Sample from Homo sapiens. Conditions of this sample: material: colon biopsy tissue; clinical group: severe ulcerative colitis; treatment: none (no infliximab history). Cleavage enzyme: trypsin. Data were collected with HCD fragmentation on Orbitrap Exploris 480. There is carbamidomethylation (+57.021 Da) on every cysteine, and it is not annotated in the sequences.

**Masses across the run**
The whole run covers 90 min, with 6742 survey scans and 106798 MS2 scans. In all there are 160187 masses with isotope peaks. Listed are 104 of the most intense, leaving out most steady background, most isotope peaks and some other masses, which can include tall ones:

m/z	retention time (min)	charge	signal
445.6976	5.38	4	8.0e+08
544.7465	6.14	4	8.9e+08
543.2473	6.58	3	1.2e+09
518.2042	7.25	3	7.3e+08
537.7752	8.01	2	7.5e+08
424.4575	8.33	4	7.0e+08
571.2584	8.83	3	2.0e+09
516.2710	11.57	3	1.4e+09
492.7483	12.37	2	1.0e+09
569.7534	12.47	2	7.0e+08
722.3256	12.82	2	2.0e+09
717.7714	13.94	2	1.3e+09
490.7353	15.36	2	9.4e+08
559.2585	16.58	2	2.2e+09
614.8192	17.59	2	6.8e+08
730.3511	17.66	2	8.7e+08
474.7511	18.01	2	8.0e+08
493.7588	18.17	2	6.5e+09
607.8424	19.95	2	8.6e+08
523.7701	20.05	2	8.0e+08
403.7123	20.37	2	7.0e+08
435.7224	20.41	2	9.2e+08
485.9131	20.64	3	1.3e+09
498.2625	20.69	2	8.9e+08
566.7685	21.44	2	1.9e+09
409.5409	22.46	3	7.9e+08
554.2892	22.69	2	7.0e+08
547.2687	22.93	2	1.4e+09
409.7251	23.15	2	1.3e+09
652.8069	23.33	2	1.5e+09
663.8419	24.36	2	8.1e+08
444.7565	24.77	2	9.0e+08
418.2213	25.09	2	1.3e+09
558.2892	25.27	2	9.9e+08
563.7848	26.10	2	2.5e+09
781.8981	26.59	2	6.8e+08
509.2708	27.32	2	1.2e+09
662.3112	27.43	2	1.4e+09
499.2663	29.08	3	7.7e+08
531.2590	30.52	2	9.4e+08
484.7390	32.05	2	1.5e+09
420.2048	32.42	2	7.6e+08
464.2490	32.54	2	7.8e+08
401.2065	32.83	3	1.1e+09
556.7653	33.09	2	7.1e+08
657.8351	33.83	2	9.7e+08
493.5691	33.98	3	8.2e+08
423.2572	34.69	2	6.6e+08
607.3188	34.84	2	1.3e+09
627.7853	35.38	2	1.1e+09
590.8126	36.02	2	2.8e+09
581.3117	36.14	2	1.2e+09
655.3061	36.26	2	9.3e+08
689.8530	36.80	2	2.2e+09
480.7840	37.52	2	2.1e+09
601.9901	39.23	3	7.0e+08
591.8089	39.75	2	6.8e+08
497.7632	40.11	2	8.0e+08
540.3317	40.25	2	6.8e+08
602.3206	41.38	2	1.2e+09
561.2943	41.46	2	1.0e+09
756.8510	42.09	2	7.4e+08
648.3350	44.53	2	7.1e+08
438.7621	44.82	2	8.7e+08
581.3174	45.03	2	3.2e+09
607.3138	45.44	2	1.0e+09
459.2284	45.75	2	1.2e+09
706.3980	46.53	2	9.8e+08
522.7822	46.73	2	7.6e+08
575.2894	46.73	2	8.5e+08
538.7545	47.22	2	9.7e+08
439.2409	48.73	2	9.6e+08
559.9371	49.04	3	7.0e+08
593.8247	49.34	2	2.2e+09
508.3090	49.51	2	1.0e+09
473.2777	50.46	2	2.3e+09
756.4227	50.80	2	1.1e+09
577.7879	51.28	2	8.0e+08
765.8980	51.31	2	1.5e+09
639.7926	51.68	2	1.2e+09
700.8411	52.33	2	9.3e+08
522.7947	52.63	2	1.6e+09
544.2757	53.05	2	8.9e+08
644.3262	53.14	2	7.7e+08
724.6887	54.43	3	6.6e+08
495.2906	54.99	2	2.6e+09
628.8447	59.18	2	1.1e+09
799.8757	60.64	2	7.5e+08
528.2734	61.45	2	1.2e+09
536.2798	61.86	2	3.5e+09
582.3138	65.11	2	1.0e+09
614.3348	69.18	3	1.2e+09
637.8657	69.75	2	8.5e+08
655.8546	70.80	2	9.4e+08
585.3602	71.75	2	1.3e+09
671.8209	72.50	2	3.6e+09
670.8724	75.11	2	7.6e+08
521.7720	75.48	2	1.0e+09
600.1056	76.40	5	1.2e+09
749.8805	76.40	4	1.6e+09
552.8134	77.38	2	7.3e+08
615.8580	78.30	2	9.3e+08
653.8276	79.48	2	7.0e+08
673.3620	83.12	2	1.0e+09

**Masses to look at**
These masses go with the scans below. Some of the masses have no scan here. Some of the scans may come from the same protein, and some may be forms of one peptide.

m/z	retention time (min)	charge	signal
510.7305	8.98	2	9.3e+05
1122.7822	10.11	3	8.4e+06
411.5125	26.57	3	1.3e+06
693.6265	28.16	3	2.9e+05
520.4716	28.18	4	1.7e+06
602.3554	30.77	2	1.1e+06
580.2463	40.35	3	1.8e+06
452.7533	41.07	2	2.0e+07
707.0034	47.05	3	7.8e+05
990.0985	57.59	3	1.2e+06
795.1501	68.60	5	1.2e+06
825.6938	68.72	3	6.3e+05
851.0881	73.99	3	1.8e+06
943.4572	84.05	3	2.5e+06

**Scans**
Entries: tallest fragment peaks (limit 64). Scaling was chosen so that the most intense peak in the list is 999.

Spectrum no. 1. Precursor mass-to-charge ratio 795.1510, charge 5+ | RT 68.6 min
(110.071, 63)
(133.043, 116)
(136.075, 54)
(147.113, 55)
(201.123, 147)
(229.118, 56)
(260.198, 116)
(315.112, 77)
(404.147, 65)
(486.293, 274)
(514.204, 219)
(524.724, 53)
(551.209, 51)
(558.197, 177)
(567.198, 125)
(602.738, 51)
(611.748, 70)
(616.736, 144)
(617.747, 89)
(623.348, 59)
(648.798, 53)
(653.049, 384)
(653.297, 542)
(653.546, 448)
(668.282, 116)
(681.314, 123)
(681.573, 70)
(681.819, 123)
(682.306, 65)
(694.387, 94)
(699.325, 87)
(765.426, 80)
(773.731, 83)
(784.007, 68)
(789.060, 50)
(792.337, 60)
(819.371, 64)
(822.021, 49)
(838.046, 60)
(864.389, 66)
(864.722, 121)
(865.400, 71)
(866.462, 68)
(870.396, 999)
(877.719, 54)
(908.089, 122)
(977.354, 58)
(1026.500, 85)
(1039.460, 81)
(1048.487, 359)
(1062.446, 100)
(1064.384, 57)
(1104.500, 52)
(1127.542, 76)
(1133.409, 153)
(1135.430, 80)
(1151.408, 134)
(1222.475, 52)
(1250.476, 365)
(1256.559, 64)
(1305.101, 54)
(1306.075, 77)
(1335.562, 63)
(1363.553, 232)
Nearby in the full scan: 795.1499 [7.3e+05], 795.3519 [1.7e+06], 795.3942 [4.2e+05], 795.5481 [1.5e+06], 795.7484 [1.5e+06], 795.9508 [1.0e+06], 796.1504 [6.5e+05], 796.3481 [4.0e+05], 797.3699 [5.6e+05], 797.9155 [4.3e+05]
Possible sequences:
- DLCGCYSVSSVLPGCAQPWNHGETFTCTAAHPELK with a sodium ion in place of a proton (+21.982 Da); the site is not settled (40%)
Source protein: Immunoglobulin alpha-2 heavy chain (P0DOX2) (or a close relative), if the peptide is right
Peak identities: imm H at 110.071, imm C(cam) at 133.043, imm Y at 136.075, y1+ at 147.113, y2+ at 260.198, PGC internal at 315.112, y4+ at 486.293, y5+ at 623.348, y6+ at 694.387, y18+++ at 699.325, y7+ at 765.426, y22+++ at 838.046, y8+ at 866.462, y23+++ at 870.396, y24+++ at 908.089, b8+ at 977.354, y9+ at 1026.500, y18++ at 1048.487, b9+ at 1064.384, y10+ at 1127.542, b10-H2O+ at 1133.409, b10+ at 1151.408, b11+ at 1250.476, y22++ at 1256.559, y23++ at 1305.101, a12+ at 1335.562, b12+ at 1363.553

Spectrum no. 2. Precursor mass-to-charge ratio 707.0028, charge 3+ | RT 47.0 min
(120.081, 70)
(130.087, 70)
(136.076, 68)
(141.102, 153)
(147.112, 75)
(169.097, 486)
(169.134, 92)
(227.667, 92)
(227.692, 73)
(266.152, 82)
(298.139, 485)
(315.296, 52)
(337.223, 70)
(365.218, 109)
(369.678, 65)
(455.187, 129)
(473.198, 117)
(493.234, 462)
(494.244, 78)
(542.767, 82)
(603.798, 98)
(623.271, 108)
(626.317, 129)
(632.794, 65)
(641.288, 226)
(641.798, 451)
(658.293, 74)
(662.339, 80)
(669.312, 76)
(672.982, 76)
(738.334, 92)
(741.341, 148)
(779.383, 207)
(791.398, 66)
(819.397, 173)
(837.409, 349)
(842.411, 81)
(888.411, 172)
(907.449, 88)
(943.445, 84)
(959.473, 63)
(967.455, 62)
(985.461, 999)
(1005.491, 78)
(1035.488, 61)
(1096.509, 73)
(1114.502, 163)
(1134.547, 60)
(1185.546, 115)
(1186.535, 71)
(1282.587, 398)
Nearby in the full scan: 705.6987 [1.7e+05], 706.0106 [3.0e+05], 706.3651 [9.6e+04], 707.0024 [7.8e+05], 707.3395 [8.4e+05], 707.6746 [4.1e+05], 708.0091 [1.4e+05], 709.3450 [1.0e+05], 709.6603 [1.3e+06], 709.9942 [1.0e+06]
Possible sequences:
- GGTQEPAPVPAEPFDNTTYK (99%)
Source protein: Isoform 2 of NADH dehydrogenase [ubiquinone] flavoprotein 3, mitochondrial (NDUFV3, P56181-2)
Peak identities: imm F at 120.081, y1-NH3+ at 130.087, imm Y at 136.076, PA-CO internal at 141.102, y1+ at 147.112, PA internal at 169.097, PAP internal at 266.152, EPA internal at 298.139, PAPV internal at 365.218, b5-H2O+ at 455.187, b5+ at 473.198, y8++ at 493.234, b7-H2O+ at 623.271, y5+ at 626.317, y11-H2O++ at 632.794, b7+ at 641.288, y11++ at 641.798, b8+ at 738.334, y6+ at 741.341, b9-H2O+ at 819.397, b9+ at 837.409, y7+ at 888.411, y17-H2O++ at 943.445, y8-H2O+ at 967.455, y8+ at 985.461, b11+ at 1005.491, y9+ at 1114.502, b12+ at 1134.547, y10+ at 1185.546, y11+ at 1282.587

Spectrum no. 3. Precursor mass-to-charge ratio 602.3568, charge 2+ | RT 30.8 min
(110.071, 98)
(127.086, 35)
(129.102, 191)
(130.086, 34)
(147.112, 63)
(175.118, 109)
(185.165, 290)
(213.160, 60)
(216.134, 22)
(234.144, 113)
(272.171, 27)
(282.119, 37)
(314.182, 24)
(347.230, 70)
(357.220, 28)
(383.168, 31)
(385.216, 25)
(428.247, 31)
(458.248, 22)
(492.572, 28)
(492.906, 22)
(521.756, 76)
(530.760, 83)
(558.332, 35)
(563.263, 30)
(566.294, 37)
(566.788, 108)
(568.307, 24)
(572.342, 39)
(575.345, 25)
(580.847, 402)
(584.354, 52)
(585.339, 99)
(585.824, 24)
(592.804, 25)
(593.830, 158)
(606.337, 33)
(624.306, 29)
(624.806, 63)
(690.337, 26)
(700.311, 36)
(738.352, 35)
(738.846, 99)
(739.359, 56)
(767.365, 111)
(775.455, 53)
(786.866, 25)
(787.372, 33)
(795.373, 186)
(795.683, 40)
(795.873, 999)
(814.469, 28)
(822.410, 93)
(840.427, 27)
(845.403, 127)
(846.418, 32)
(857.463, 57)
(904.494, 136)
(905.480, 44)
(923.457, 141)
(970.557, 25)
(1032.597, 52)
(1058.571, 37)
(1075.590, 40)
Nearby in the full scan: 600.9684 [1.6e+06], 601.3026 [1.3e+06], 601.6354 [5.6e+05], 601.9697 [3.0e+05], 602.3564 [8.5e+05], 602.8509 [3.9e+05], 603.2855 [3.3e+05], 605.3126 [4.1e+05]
Possible sequences:
- KK[+43.0058]ESILDLSK (55%)
- K[+43.0058]KESILDLSK (35%)
The peaks do not settle the modification site.
Source protein: U6 snRNA-associated Sm-like protein LSm7 (LSM7, Q9UK45)
Peak identities, taking the likeliest candidate: y1-H2O+ at 129.102, y1-NH3+ at 130.086, y1+ at 147.112, y2-H2O+ at 216.134, y2+ at 234.144, y3+ at 347.230, y5+ at 575.345, prec-NH3++ at 593.830, y7+ at 775.455, b7+ at 857.463, y8+ at 904.494, b8+ at 970.557, y9-NH3+ at 1058.571, y9+ at 1075.590

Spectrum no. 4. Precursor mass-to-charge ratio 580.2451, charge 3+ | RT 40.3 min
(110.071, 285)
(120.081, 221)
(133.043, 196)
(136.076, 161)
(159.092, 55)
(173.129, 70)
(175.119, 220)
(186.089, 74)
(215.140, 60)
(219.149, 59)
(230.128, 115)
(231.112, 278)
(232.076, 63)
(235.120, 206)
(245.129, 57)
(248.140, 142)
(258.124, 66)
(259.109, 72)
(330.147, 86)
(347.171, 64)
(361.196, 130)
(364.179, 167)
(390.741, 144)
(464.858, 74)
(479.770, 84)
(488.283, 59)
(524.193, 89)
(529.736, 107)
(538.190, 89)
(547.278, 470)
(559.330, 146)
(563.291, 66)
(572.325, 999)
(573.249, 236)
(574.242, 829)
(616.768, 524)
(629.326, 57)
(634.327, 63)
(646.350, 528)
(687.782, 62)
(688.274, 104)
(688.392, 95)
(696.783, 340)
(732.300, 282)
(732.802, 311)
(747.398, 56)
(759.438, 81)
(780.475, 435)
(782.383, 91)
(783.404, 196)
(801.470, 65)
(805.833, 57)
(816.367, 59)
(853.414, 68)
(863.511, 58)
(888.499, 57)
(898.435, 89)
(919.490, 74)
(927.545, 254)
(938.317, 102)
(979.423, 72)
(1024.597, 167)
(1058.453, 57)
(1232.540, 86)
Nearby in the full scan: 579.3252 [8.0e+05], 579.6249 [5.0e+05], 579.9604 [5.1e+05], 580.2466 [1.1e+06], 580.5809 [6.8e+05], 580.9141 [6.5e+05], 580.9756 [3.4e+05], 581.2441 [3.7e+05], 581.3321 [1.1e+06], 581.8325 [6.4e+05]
Possible sequences:
- QFACSSCDHVWWR (99%)
Source protein: Shiftless antiviral inhibitor of ribosomal frameshifting protein (SHFL, Q9NUL5)
Peak identities: imm H at 110.071, imm F at 120.081, imm C(cam) at 133.043, imm W at 159.092, y1+ at 175.119, AC internal at 232.076, a2+ at 248.140, b2-H2O+ at 258.124, b2-NH3+ at 259.109, b3-NH3+ at 330.147, b3+ at 347.171, y2+ at 361.196, y10+++ at 464.858, y7++ at 529.736, b9-H2O++ at 538.190, y3+ at 547.278, y8++ at 573.249, prec-H2O+++ at 574.242, y9++ at 616.768, y4-NH3+ at 629.326, y4+ at 646.350, y10-H2O++ at 687.782, y10-NH3++ at 688.274, y10++ at 696.783, y11++ at 732.300, y11++ isotope at 732.802, y5+ at 783.404, y12++ at 805.833, y6+ at 898.435, b8-H2O+ at 938.317, y7+ at 1058.453, y9+ at 1232.540
Likely also present: VSHVSTGGGASLELLEGK/3 at m/z 580.98, with b9+ at 782.383, y7+ at 801.470, b10+ at 853.414, y8+ at 888.499

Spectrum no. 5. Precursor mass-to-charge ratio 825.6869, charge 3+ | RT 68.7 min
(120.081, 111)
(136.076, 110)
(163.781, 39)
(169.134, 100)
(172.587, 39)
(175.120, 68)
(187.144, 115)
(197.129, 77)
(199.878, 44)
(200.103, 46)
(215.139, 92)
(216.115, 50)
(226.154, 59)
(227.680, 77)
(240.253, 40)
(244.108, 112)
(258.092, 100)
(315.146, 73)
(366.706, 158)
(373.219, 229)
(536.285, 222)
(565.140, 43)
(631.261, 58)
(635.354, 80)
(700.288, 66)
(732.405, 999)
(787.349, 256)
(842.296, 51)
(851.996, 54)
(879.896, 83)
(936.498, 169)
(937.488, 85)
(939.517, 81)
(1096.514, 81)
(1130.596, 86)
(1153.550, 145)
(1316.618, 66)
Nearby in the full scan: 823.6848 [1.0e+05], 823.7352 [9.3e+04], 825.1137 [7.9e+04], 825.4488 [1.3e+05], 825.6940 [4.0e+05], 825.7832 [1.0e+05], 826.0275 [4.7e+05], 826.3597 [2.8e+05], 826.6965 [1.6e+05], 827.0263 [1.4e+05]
Possible sequences:
- GWAQMGSPSPCYGCGFPVYPTR (90%)
Source protein: Shiftless antiviral inhibitor of ribosomal frameshifting protein (SHFL, Q9NUL5)
Peak identities: imm F at 120.081, imm Y at 136.076, PV-CO internal at 169.134, y1+ at 175.120, PV internal at 197.129, AQ internal at 200.103, a2+ at 216.115, b2+ at 244.108, PC internal at 258.092, b3+ at 315.146, y6++ at 366.706, y3+ at 373.219, y4+ at 536.285, b6+ at 631.261, y5+ at 635.354, b7-H2O+ at 700.288, y6+ at 732.405, y13++ at 787.349, y8+ at 936.498, y9+ at 1096.514, y10+ at 1153.550, y11+ at 1316.618

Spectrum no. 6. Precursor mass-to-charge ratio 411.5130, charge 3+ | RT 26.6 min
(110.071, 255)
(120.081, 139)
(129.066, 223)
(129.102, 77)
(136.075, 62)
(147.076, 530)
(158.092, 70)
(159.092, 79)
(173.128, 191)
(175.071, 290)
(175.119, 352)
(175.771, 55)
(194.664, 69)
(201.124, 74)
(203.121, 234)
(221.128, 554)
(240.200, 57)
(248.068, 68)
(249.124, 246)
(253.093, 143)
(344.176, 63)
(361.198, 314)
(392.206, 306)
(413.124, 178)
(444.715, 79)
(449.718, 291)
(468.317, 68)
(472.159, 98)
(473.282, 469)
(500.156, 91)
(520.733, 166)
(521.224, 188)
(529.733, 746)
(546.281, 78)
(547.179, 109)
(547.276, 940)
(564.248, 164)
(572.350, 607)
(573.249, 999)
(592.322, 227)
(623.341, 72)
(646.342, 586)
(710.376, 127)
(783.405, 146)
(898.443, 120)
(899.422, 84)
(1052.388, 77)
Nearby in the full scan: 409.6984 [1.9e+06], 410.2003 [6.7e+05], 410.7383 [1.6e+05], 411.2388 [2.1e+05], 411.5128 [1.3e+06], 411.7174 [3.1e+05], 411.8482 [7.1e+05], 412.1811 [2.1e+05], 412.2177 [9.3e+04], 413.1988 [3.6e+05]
Compared with scan 4, the neutral mass is about 506.20 Da lighter. Recurring here: that scan's y1+, y2+, y3+, y4+, y5+, y7++ and y8++.
Possible sequences:
- SSCDHVWWR (99%)
Source protein: Shiftless antiviral inhibitor of ribosomal frameshifting protein (SHFL, Q9NUL5)
Peak identities: imm H at 110.071, a2+ at 147.076, y1-NH3+ at 158.092, imm W at 159.092, b2+ at 175.071, y1+ at 175.119, SC internal at 248.068, DH internal at 253.093, y2+ at 361.198, y5++ at 392.206, CDH internal at 413.124, y6++ at 449.718, SCDH internal at 500.156, y7-H2O++ at 520.733, y7-NH3++ at 521.224, y7++ at 529.733, y3+ at 547.276, y8-H2O++ at 564.248, y8++ at 573.249, y4+ at 646.342, y5+ at 783.405

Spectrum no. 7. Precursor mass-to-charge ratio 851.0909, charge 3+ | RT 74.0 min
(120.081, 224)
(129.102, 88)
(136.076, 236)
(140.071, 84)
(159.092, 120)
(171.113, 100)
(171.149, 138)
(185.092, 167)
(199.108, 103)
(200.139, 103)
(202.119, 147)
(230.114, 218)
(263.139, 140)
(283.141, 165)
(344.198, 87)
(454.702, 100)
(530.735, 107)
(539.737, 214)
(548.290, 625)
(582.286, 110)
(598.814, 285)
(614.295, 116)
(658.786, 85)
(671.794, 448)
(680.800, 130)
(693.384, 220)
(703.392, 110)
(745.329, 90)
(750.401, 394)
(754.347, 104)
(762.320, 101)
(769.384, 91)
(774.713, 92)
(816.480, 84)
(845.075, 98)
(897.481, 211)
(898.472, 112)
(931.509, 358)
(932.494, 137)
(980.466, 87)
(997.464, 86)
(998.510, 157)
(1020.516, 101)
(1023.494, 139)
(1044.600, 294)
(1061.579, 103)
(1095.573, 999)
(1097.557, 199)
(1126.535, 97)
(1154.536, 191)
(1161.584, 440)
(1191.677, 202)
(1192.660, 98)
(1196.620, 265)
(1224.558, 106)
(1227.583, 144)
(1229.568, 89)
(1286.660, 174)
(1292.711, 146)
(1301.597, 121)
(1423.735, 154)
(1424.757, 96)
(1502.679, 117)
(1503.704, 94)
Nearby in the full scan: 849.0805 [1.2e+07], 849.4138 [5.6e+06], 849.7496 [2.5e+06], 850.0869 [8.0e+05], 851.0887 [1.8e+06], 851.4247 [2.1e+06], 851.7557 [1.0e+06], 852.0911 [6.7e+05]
Possible sequences:
- NLQHHDYSTYTFLDLNLELSK (90%)
Source protein: Isoform 2 of NADH dehydrogenase [ubiquinone] flavoprotein 3, mitochondrial (NDUFV3, P56181-2) (or a close relative)
Peak identities: imm F at 120.081, y1-H2O+ at 129.102, imm Y at 136.076, a2+ at 200.139, b7++ at 454.702, b9-H2O++ at 539.737, b11-H2O++ at 671.794, b11++ at 680.800, y6+ at 703.392, b6+ at 745.329, b12++ at 754.347, y7+ at 816.480, prec-H2O+++ at 845.075, y8+ at 931.509, y9+ at 1044.600, y10+ at 1191.677, y11+ at 1292.711

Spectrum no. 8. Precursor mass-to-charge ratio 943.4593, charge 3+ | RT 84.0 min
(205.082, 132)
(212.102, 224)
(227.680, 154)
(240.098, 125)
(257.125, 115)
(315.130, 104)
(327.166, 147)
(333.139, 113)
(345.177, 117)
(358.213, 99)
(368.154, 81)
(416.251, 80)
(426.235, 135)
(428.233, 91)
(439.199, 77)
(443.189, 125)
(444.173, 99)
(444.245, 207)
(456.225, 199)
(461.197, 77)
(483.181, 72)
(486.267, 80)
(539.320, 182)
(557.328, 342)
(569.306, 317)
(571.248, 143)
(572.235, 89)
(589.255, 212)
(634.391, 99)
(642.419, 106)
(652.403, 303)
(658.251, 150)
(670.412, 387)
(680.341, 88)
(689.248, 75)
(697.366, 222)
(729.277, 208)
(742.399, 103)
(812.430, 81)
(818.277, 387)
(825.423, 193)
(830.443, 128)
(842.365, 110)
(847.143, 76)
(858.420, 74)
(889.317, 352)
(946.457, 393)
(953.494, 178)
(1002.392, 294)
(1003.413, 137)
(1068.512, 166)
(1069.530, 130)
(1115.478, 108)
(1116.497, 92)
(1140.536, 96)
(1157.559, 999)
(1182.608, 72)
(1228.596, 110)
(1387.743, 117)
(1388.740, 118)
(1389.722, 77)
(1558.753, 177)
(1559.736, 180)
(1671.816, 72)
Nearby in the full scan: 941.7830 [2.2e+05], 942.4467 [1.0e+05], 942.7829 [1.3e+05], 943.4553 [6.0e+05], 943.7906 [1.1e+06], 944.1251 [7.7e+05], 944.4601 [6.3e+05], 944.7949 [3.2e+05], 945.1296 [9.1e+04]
Possible sequences:
- GTSVVLICPQDGMEAIPNPFIQQQDA (90%)
Source protein: U6 snRNA-associated Sm-like protein LSm7 (LSM7, Q9UK45)
Peak identities: y2+ at 205.082, PN internal at 212.102, QQ internal at 257.125, y3-H2O+ at 315.130, b4-H2O+ at 327.166, y3+ at 333.139, b4+ at 345.177, PFI internal at 358.213, a5+ at 416.251, b5-H2O+ at 426.235, y4-H2O+ at 443.189, y4-NH3+ at 444.173, b5+ at 444.245, PNPF internal at 456.225, y4+ at 461.197, PFIQ internal at 486.267, b6-H2O+ at 539.320, b6+ at 557.328, PNPFI internal at 569.306, y5-H2O+ at 571.248, y5-NH3+ at 572.235, y5+ at 589.255, a7+ at 642.419, b7-H2O+ at 652.403, PQDGME internal at 658.251, b7+ at 670.412, PNPFIQ internal at 697.366, b8-H2O+ at 812.430, b8+ at 830.443, y8+ at 946.457, y10-NH3+ at 1140.536, y10+ at 1157.559, b16+ at 1671.816

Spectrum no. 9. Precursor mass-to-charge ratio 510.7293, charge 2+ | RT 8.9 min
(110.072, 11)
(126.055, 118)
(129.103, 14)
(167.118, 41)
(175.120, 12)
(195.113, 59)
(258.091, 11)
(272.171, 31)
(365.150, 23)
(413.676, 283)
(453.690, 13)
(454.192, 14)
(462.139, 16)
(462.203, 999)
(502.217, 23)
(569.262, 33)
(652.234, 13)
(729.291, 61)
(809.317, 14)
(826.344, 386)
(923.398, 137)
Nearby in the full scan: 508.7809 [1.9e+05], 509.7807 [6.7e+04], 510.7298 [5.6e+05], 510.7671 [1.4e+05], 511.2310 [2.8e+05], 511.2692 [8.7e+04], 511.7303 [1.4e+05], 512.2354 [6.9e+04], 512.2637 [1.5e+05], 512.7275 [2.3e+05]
Possible sequences:
- PPPCCHPR (99%)
Source protein: Immunoglobulin alpha-2 heavy chain (P0DOX2) (or a close relative)
Peak identities: imm H at 110.072, a2+ at 167.118, y1+ at 175.120, b2+ at 195.113, PC internal at 258.091, y2+ at 272.171, y5++ at 365.150, y6++ at 413.676, y7-NH3++ at 453.690, y7-NH3++ isotope at 454.192, y7++ at 462.203, prec-NH3++ at 502.217, y4+ at 569.262, PPCCH internal at 652.234, y5+ at 729.291, y6-NH3+ at 809.317, y6+ at 826.344, y7+ at 923.398

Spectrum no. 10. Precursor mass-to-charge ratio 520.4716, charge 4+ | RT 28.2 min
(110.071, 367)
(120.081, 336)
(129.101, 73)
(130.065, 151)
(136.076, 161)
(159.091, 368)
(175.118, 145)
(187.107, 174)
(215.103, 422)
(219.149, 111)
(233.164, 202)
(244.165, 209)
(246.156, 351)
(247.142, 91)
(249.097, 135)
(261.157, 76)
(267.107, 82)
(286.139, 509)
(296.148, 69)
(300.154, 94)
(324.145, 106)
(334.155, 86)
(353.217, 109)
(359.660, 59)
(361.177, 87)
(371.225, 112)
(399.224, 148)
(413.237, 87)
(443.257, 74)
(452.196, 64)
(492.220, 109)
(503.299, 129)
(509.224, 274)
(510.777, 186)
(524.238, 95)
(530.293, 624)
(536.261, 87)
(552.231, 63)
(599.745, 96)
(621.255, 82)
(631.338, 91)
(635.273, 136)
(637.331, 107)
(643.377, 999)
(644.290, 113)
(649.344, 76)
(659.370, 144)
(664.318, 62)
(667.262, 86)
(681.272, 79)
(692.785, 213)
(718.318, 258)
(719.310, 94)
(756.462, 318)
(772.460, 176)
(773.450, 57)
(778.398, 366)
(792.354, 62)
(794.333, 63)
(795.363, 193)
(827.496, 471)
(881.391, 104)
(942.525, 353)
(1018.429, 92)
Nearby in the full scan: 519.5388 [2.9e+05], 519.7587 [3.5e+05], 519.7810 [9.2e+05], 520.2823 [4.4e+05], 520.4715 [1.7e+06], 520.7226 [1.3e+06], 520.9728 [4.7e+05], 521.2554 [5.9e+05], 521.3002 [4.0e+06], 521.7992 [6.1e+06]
Possible sequences:
- HWGAGWDGGHHYPEMDAR (99%)
Source protein: Cdc42 effector protein 1 (CDC42EP1, Q00587)
Peak identities: imm H at 110.071, imm Y at 136.076, imm W at 159.091, y1+ at 175.118, y2+ at 246.156, a2+ at 296.148, b2+ at 324.145, y6++ at 359.660, y3+ at 361.177, b4+ at 452.196, y4+ at 492.220, b5+ at 509.224, b11++ at 599.745, y5+ at 621.255, y11++ at 635.273, b12++ at 681.272, y12++ at 692.785, y6+ at 718.318, b14++ at 794.333, y7+ at 881.391, y8+ at 1018.429
Likely also present: VDALLSAQPK/2 at m/z 521.30, with b2+ at 215.103, y2+ at 244.165, b3+ at 286.139, b4+ at 399.224, y4+ at 443.257, y5+ at 530.293, y6+ at 643.377, y7+ at 756.462, y8+ at 827.496, y9+ at 942.525

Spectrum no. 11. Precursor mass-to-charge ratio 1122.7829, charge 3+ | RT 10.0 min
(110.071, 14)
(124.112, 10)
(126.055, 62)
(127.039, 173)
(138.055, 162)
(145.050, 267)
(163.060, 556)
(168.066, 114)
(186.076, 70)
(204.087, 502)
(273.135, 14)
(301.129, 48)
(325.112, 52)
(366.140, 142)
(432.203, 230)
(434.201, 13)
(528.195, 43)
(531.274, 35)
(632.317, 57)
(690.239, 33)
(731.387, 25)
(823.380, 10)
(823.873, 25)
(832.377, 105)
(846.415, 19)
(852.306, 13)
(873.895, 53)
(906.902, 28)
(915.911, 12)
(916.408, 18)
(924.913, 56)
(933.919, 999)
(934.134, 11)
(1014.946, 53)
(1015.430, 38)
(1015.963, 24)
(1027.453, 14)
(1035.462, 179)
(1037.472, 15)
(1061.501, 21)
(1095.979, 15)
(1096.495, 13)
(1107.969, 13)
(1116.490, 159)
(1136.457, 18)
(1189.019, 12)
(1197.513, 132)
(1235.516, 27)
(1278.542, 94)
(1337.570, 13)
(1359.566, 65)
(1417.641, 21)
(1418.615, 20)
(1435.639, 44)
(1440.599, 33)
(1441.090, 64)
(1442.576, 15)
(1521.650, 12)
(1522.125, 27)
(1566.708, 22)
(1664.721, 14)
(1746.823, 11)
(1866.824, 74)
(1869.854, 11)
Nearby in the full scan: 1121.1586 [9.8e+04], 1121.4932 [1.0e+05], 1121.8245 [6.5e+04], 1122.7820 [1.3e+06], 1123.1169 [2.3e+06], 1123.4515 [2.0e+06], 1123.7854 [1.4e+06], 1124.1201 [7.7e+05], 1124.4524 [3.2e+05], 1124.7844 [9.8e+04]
Possible sequences:
- HYTN[+1702.5813]SSQDVTVPCR (90%)
Source protein: Immunoglobulin alpha-2 heavy chain (P0DOX2) (or a close relative)
Peak identities: imm H at 110.071, oxonium HexNAc fragment at 138.055, oxonium HexNAc-2H2O at 168.066, oxonium HexNAc-H2O at 186.076, oxonium HexNAc at 204.087, a2+ at 273.135, b2+ at 301.129, oxonium HexHexNAc at 366.140, y3+ at 432.203, oxonium Hex2HexNAc at 528.195, y4+ at 531.274, y5+ at 632.317, y6+ at 731.387, Y0++ at 832.377, y7+ at 846.415, Y1++ at 933.919, Y2++ at 1035.462, y9+ at 1061.501, Y3++ at 1116.490, Y4++ at 1197.513, Y5++ at 1278.542, Y1+ at 1866.824

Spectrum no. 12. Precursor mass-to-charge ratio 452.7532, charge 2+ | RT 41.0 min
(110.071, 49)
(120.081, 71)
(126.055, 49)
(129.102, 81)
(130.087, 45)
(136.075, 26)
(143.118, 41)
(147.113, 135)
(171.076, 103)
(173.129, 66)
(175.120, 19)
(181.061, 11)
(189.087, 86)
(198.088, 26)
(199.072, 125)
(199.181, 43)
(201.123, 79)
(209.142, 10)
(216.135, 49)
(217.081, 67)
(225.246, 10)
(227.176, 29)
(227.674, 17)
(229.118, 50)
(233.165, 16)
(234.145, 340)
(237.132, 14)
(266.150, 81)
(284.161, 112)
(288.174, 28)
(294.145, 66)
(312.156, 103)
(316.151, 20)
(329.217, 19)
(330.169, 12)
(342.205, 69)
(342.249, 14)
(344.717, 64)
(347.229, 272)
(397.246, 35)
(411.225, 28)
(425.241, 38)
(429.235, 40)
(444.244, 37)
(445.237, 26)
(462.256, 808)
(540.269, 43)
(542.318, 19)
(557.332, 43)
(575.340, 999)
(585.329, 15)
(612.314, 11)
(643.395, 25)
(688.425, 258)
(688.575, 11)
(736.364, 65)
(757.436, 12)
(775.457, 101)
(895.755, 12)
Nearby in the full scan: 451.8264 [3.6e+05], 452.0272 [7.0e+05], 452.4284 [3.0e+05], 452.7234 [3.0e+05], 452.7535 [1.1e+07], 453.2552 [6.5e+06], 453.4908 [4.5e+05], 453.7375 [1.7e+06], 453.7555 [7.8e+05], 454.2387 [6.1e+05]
Possible sequences:
- ESILDLSK (99%)
Source protein: U6 snRNA-associated Sm-like protein LSm7 (LSM7, Q9UK45)
Peak identities: y1-H2O+ at 129.102, y1-NH3+ at 130.087, y1+ at 147.113, SI-CO internal at 173.129, a2+ at 189.087, b2-H2O+ at 199.072, IL-CO internal at 199.181, SI internal at 201.123, y2-H2O+ at 216.135, b2+ at 217.081, IL internal at 227.176, LD internal at 229.118, y2+ at 234.145, y5++ at 288.174, b3-H2O+ at 312.156, DLS internal at 316.151, y3-H2O+ at 329.217, b3+ at 330.169, ILD internal at 342.205, y6++ at 344.717, y3+ at 347.229, b4-H2O+ at 425.241, SILD internal at 429.235, prec-NH3++ at 444.244, y4+ at 462.256, b5-H2O+ at 540.269, y5-H2O+ at 557.332, y5+ at 575.340, y6+ at 688.425, y7+ at 775.457

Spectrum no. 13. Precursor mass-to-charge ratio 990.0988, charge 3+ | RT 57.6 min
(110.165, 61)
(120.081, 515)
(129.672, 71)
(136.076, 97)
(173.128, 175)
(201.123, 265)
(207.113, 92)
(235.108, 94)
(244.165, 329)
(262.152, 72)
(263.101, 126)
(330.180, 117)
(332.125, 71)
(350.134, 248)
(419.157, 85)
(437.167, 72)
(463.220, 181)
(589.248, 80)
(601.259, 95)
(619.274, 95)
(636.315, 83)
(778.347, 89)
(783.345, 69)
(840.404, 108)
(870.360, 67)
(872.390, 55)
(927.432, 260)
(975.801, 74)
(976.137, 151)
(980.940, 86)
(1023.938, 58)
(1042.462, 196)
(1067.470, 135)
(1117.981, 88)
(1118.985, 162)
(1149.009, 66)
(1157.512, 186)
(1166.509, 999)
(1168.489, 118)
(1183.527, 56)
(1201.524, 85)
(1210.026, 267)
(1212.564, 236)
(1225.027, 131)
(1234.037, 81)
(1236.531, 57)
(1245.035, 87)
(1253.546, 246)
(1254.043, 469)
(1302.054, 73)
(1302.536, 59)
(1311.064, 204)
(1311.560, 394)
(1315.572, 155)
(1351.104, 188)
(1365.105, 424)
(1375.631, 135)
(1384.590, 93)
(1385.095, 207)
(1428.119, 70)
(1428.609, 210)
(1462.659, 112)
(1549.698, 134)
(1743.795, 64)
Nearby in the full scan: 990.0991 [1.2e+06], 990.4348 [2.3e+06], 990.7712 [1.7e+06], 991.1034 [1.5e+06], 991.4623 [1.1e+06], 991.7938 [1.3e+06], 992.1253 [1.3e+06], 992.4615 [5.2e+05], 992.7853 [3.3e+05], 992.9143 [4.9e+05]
Possible sequences:
- LSFDSSPTSSTDGHSSYGLDSGFCTISR (99%)
Source protein: Cdc42 effector protein 1 (CDC42EP1, Q00587)
Peak identities: imm F at 120.081, imm Y at 136.076, a2+ at 173.128, b2+ at 201.123, SF-CO internal at 207.113, SF internal at 235.108, y2+ at 262.152, FD internal at 263.101, b3-H2O+ at 330.180, SFD-H2O internal at 332.125, SFD internal at 350.134, SFDS internal at 437.167, b4+ at 463.220, PTSSTD internal at 589.248, b6-H2O+ at 619.274, y5+ at 636.315, y7+ at 840.404, y16++ at 872.390, y8+ at 927.432, y19++ at 1023.938, y9+ at 1042.462, y20++ at 1067.470, y21++ at 1117.981, y22-H2O++ at 1157.512, y22++ at 1166.509, y23-NH3++ at 1201.524, y23++ at 1210.026, y11+ at 1212.564, y24-NH3++ at 1245.035, y24++ at 1253.546, y24++ isotope at 1254.043, y25-H2O++ at 1302.054, y25-NH3++ at 1302.536, y25++ at 1311.064, y25++ isotope at 1311.560, y12+ at 1375.631, y26++ at 1384.590, y26++ isotope at 1385.095, y27++ at 1428.119, y27++ isotope at 1428.609, y13+ at 1462.659, y14+ at 1549.698, y16+ at 1743.795

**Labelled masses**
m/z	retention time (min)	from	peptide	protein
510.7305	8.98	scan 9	PPPCCHPR	Immunoglobulin alpha-2 heavy chain (P0DOX2) (or a close relative)
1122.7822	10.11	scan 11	HYTN[+1702.5813]SSQDVTVPCR	Immunoglobulin alpha-2 heavy chain (P0DOX2) (or a close relative)
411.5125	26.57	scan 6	SSCDHVWWR	SHFL
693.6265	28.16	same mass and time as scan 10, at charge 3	HWGAGWDGGHHYPEMDAR	CDC42EP1
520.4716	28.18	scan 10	HWGAGWDGGHHYPEMDAR	CDC42EP1
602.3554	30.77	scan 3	KK[+43.0058]ESILDLSK (site uncertain)	LSM7
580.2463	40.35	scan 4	QFACSSCDHVWWR	SHFL
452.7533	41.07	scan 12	ESILDLSK	LSM7
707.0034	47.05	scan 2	GGTQEPAPVPAEPFDNTTYK	NDUFV3
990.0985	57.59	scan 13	LSFDSSPTSSTDGHSSYGLDSGFCTISR	CDC42EP1
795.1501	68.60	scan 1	DLCGCYSVSSVLPGCAQPWNHGETFTCTAAHPELK, carrying a sodium ion in place of a proton (+21.982 Da) at an undetermined site (only a guess)	Immunoglobulin alpha-2 heavy chain (P0DOX2) (or a close relative), if the peptide is right
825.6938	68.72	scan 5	GWAQMGSPSPCYGCGFPVYPTR	SHFL
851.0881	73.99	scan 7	NLQHHDYSTYTFLDLNLELSK	NDUFV3 (or a close relative)
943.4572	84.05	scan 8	GTSVVLICPQDGMEAIPNPFIQQQDA	LSM7

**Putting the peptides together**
- Scans 2 and 7: 2 peptides of Isoform 2 of NADH dehydrogenase [ubiquinone] flavoprotein 3, mitochondrial (NDUFV3, P56181-2). These scans cover residues 418-458 of its 473 residues. 1 of the peptides could also come from a close relative.
- Scans 3, 8 and 12: 3 peptides of U6 snRNA-associated Sm-like protein LSm7 (LSM7, Q9UK45). These scans cover residues 8-17 and 78-103 of its 103 residues.
- Scans 4, 5 and 6: 3 peptides of Shiftless antiviral inhibitor of ribosomal frameshifting protein (SHFL, Q9NUL5). These scans cover residues 109-121 and 164-185 of its 291 residues.
- Scans 9 and 11: 2 peptides of Immunoglobulin alpha-2 heavy chain (P0DOX2). These scans cover residues 204-217 and 221-228 of its 455 residues. Each could also come from a close relative. Scan 1 may belong here too.
- Scans 10 and 13: 2 peptides of Cdc42 effector protein 1 (CDC42EP1, Q00587). These scans cover residues 138-165 and 320-337 of its 391 residues.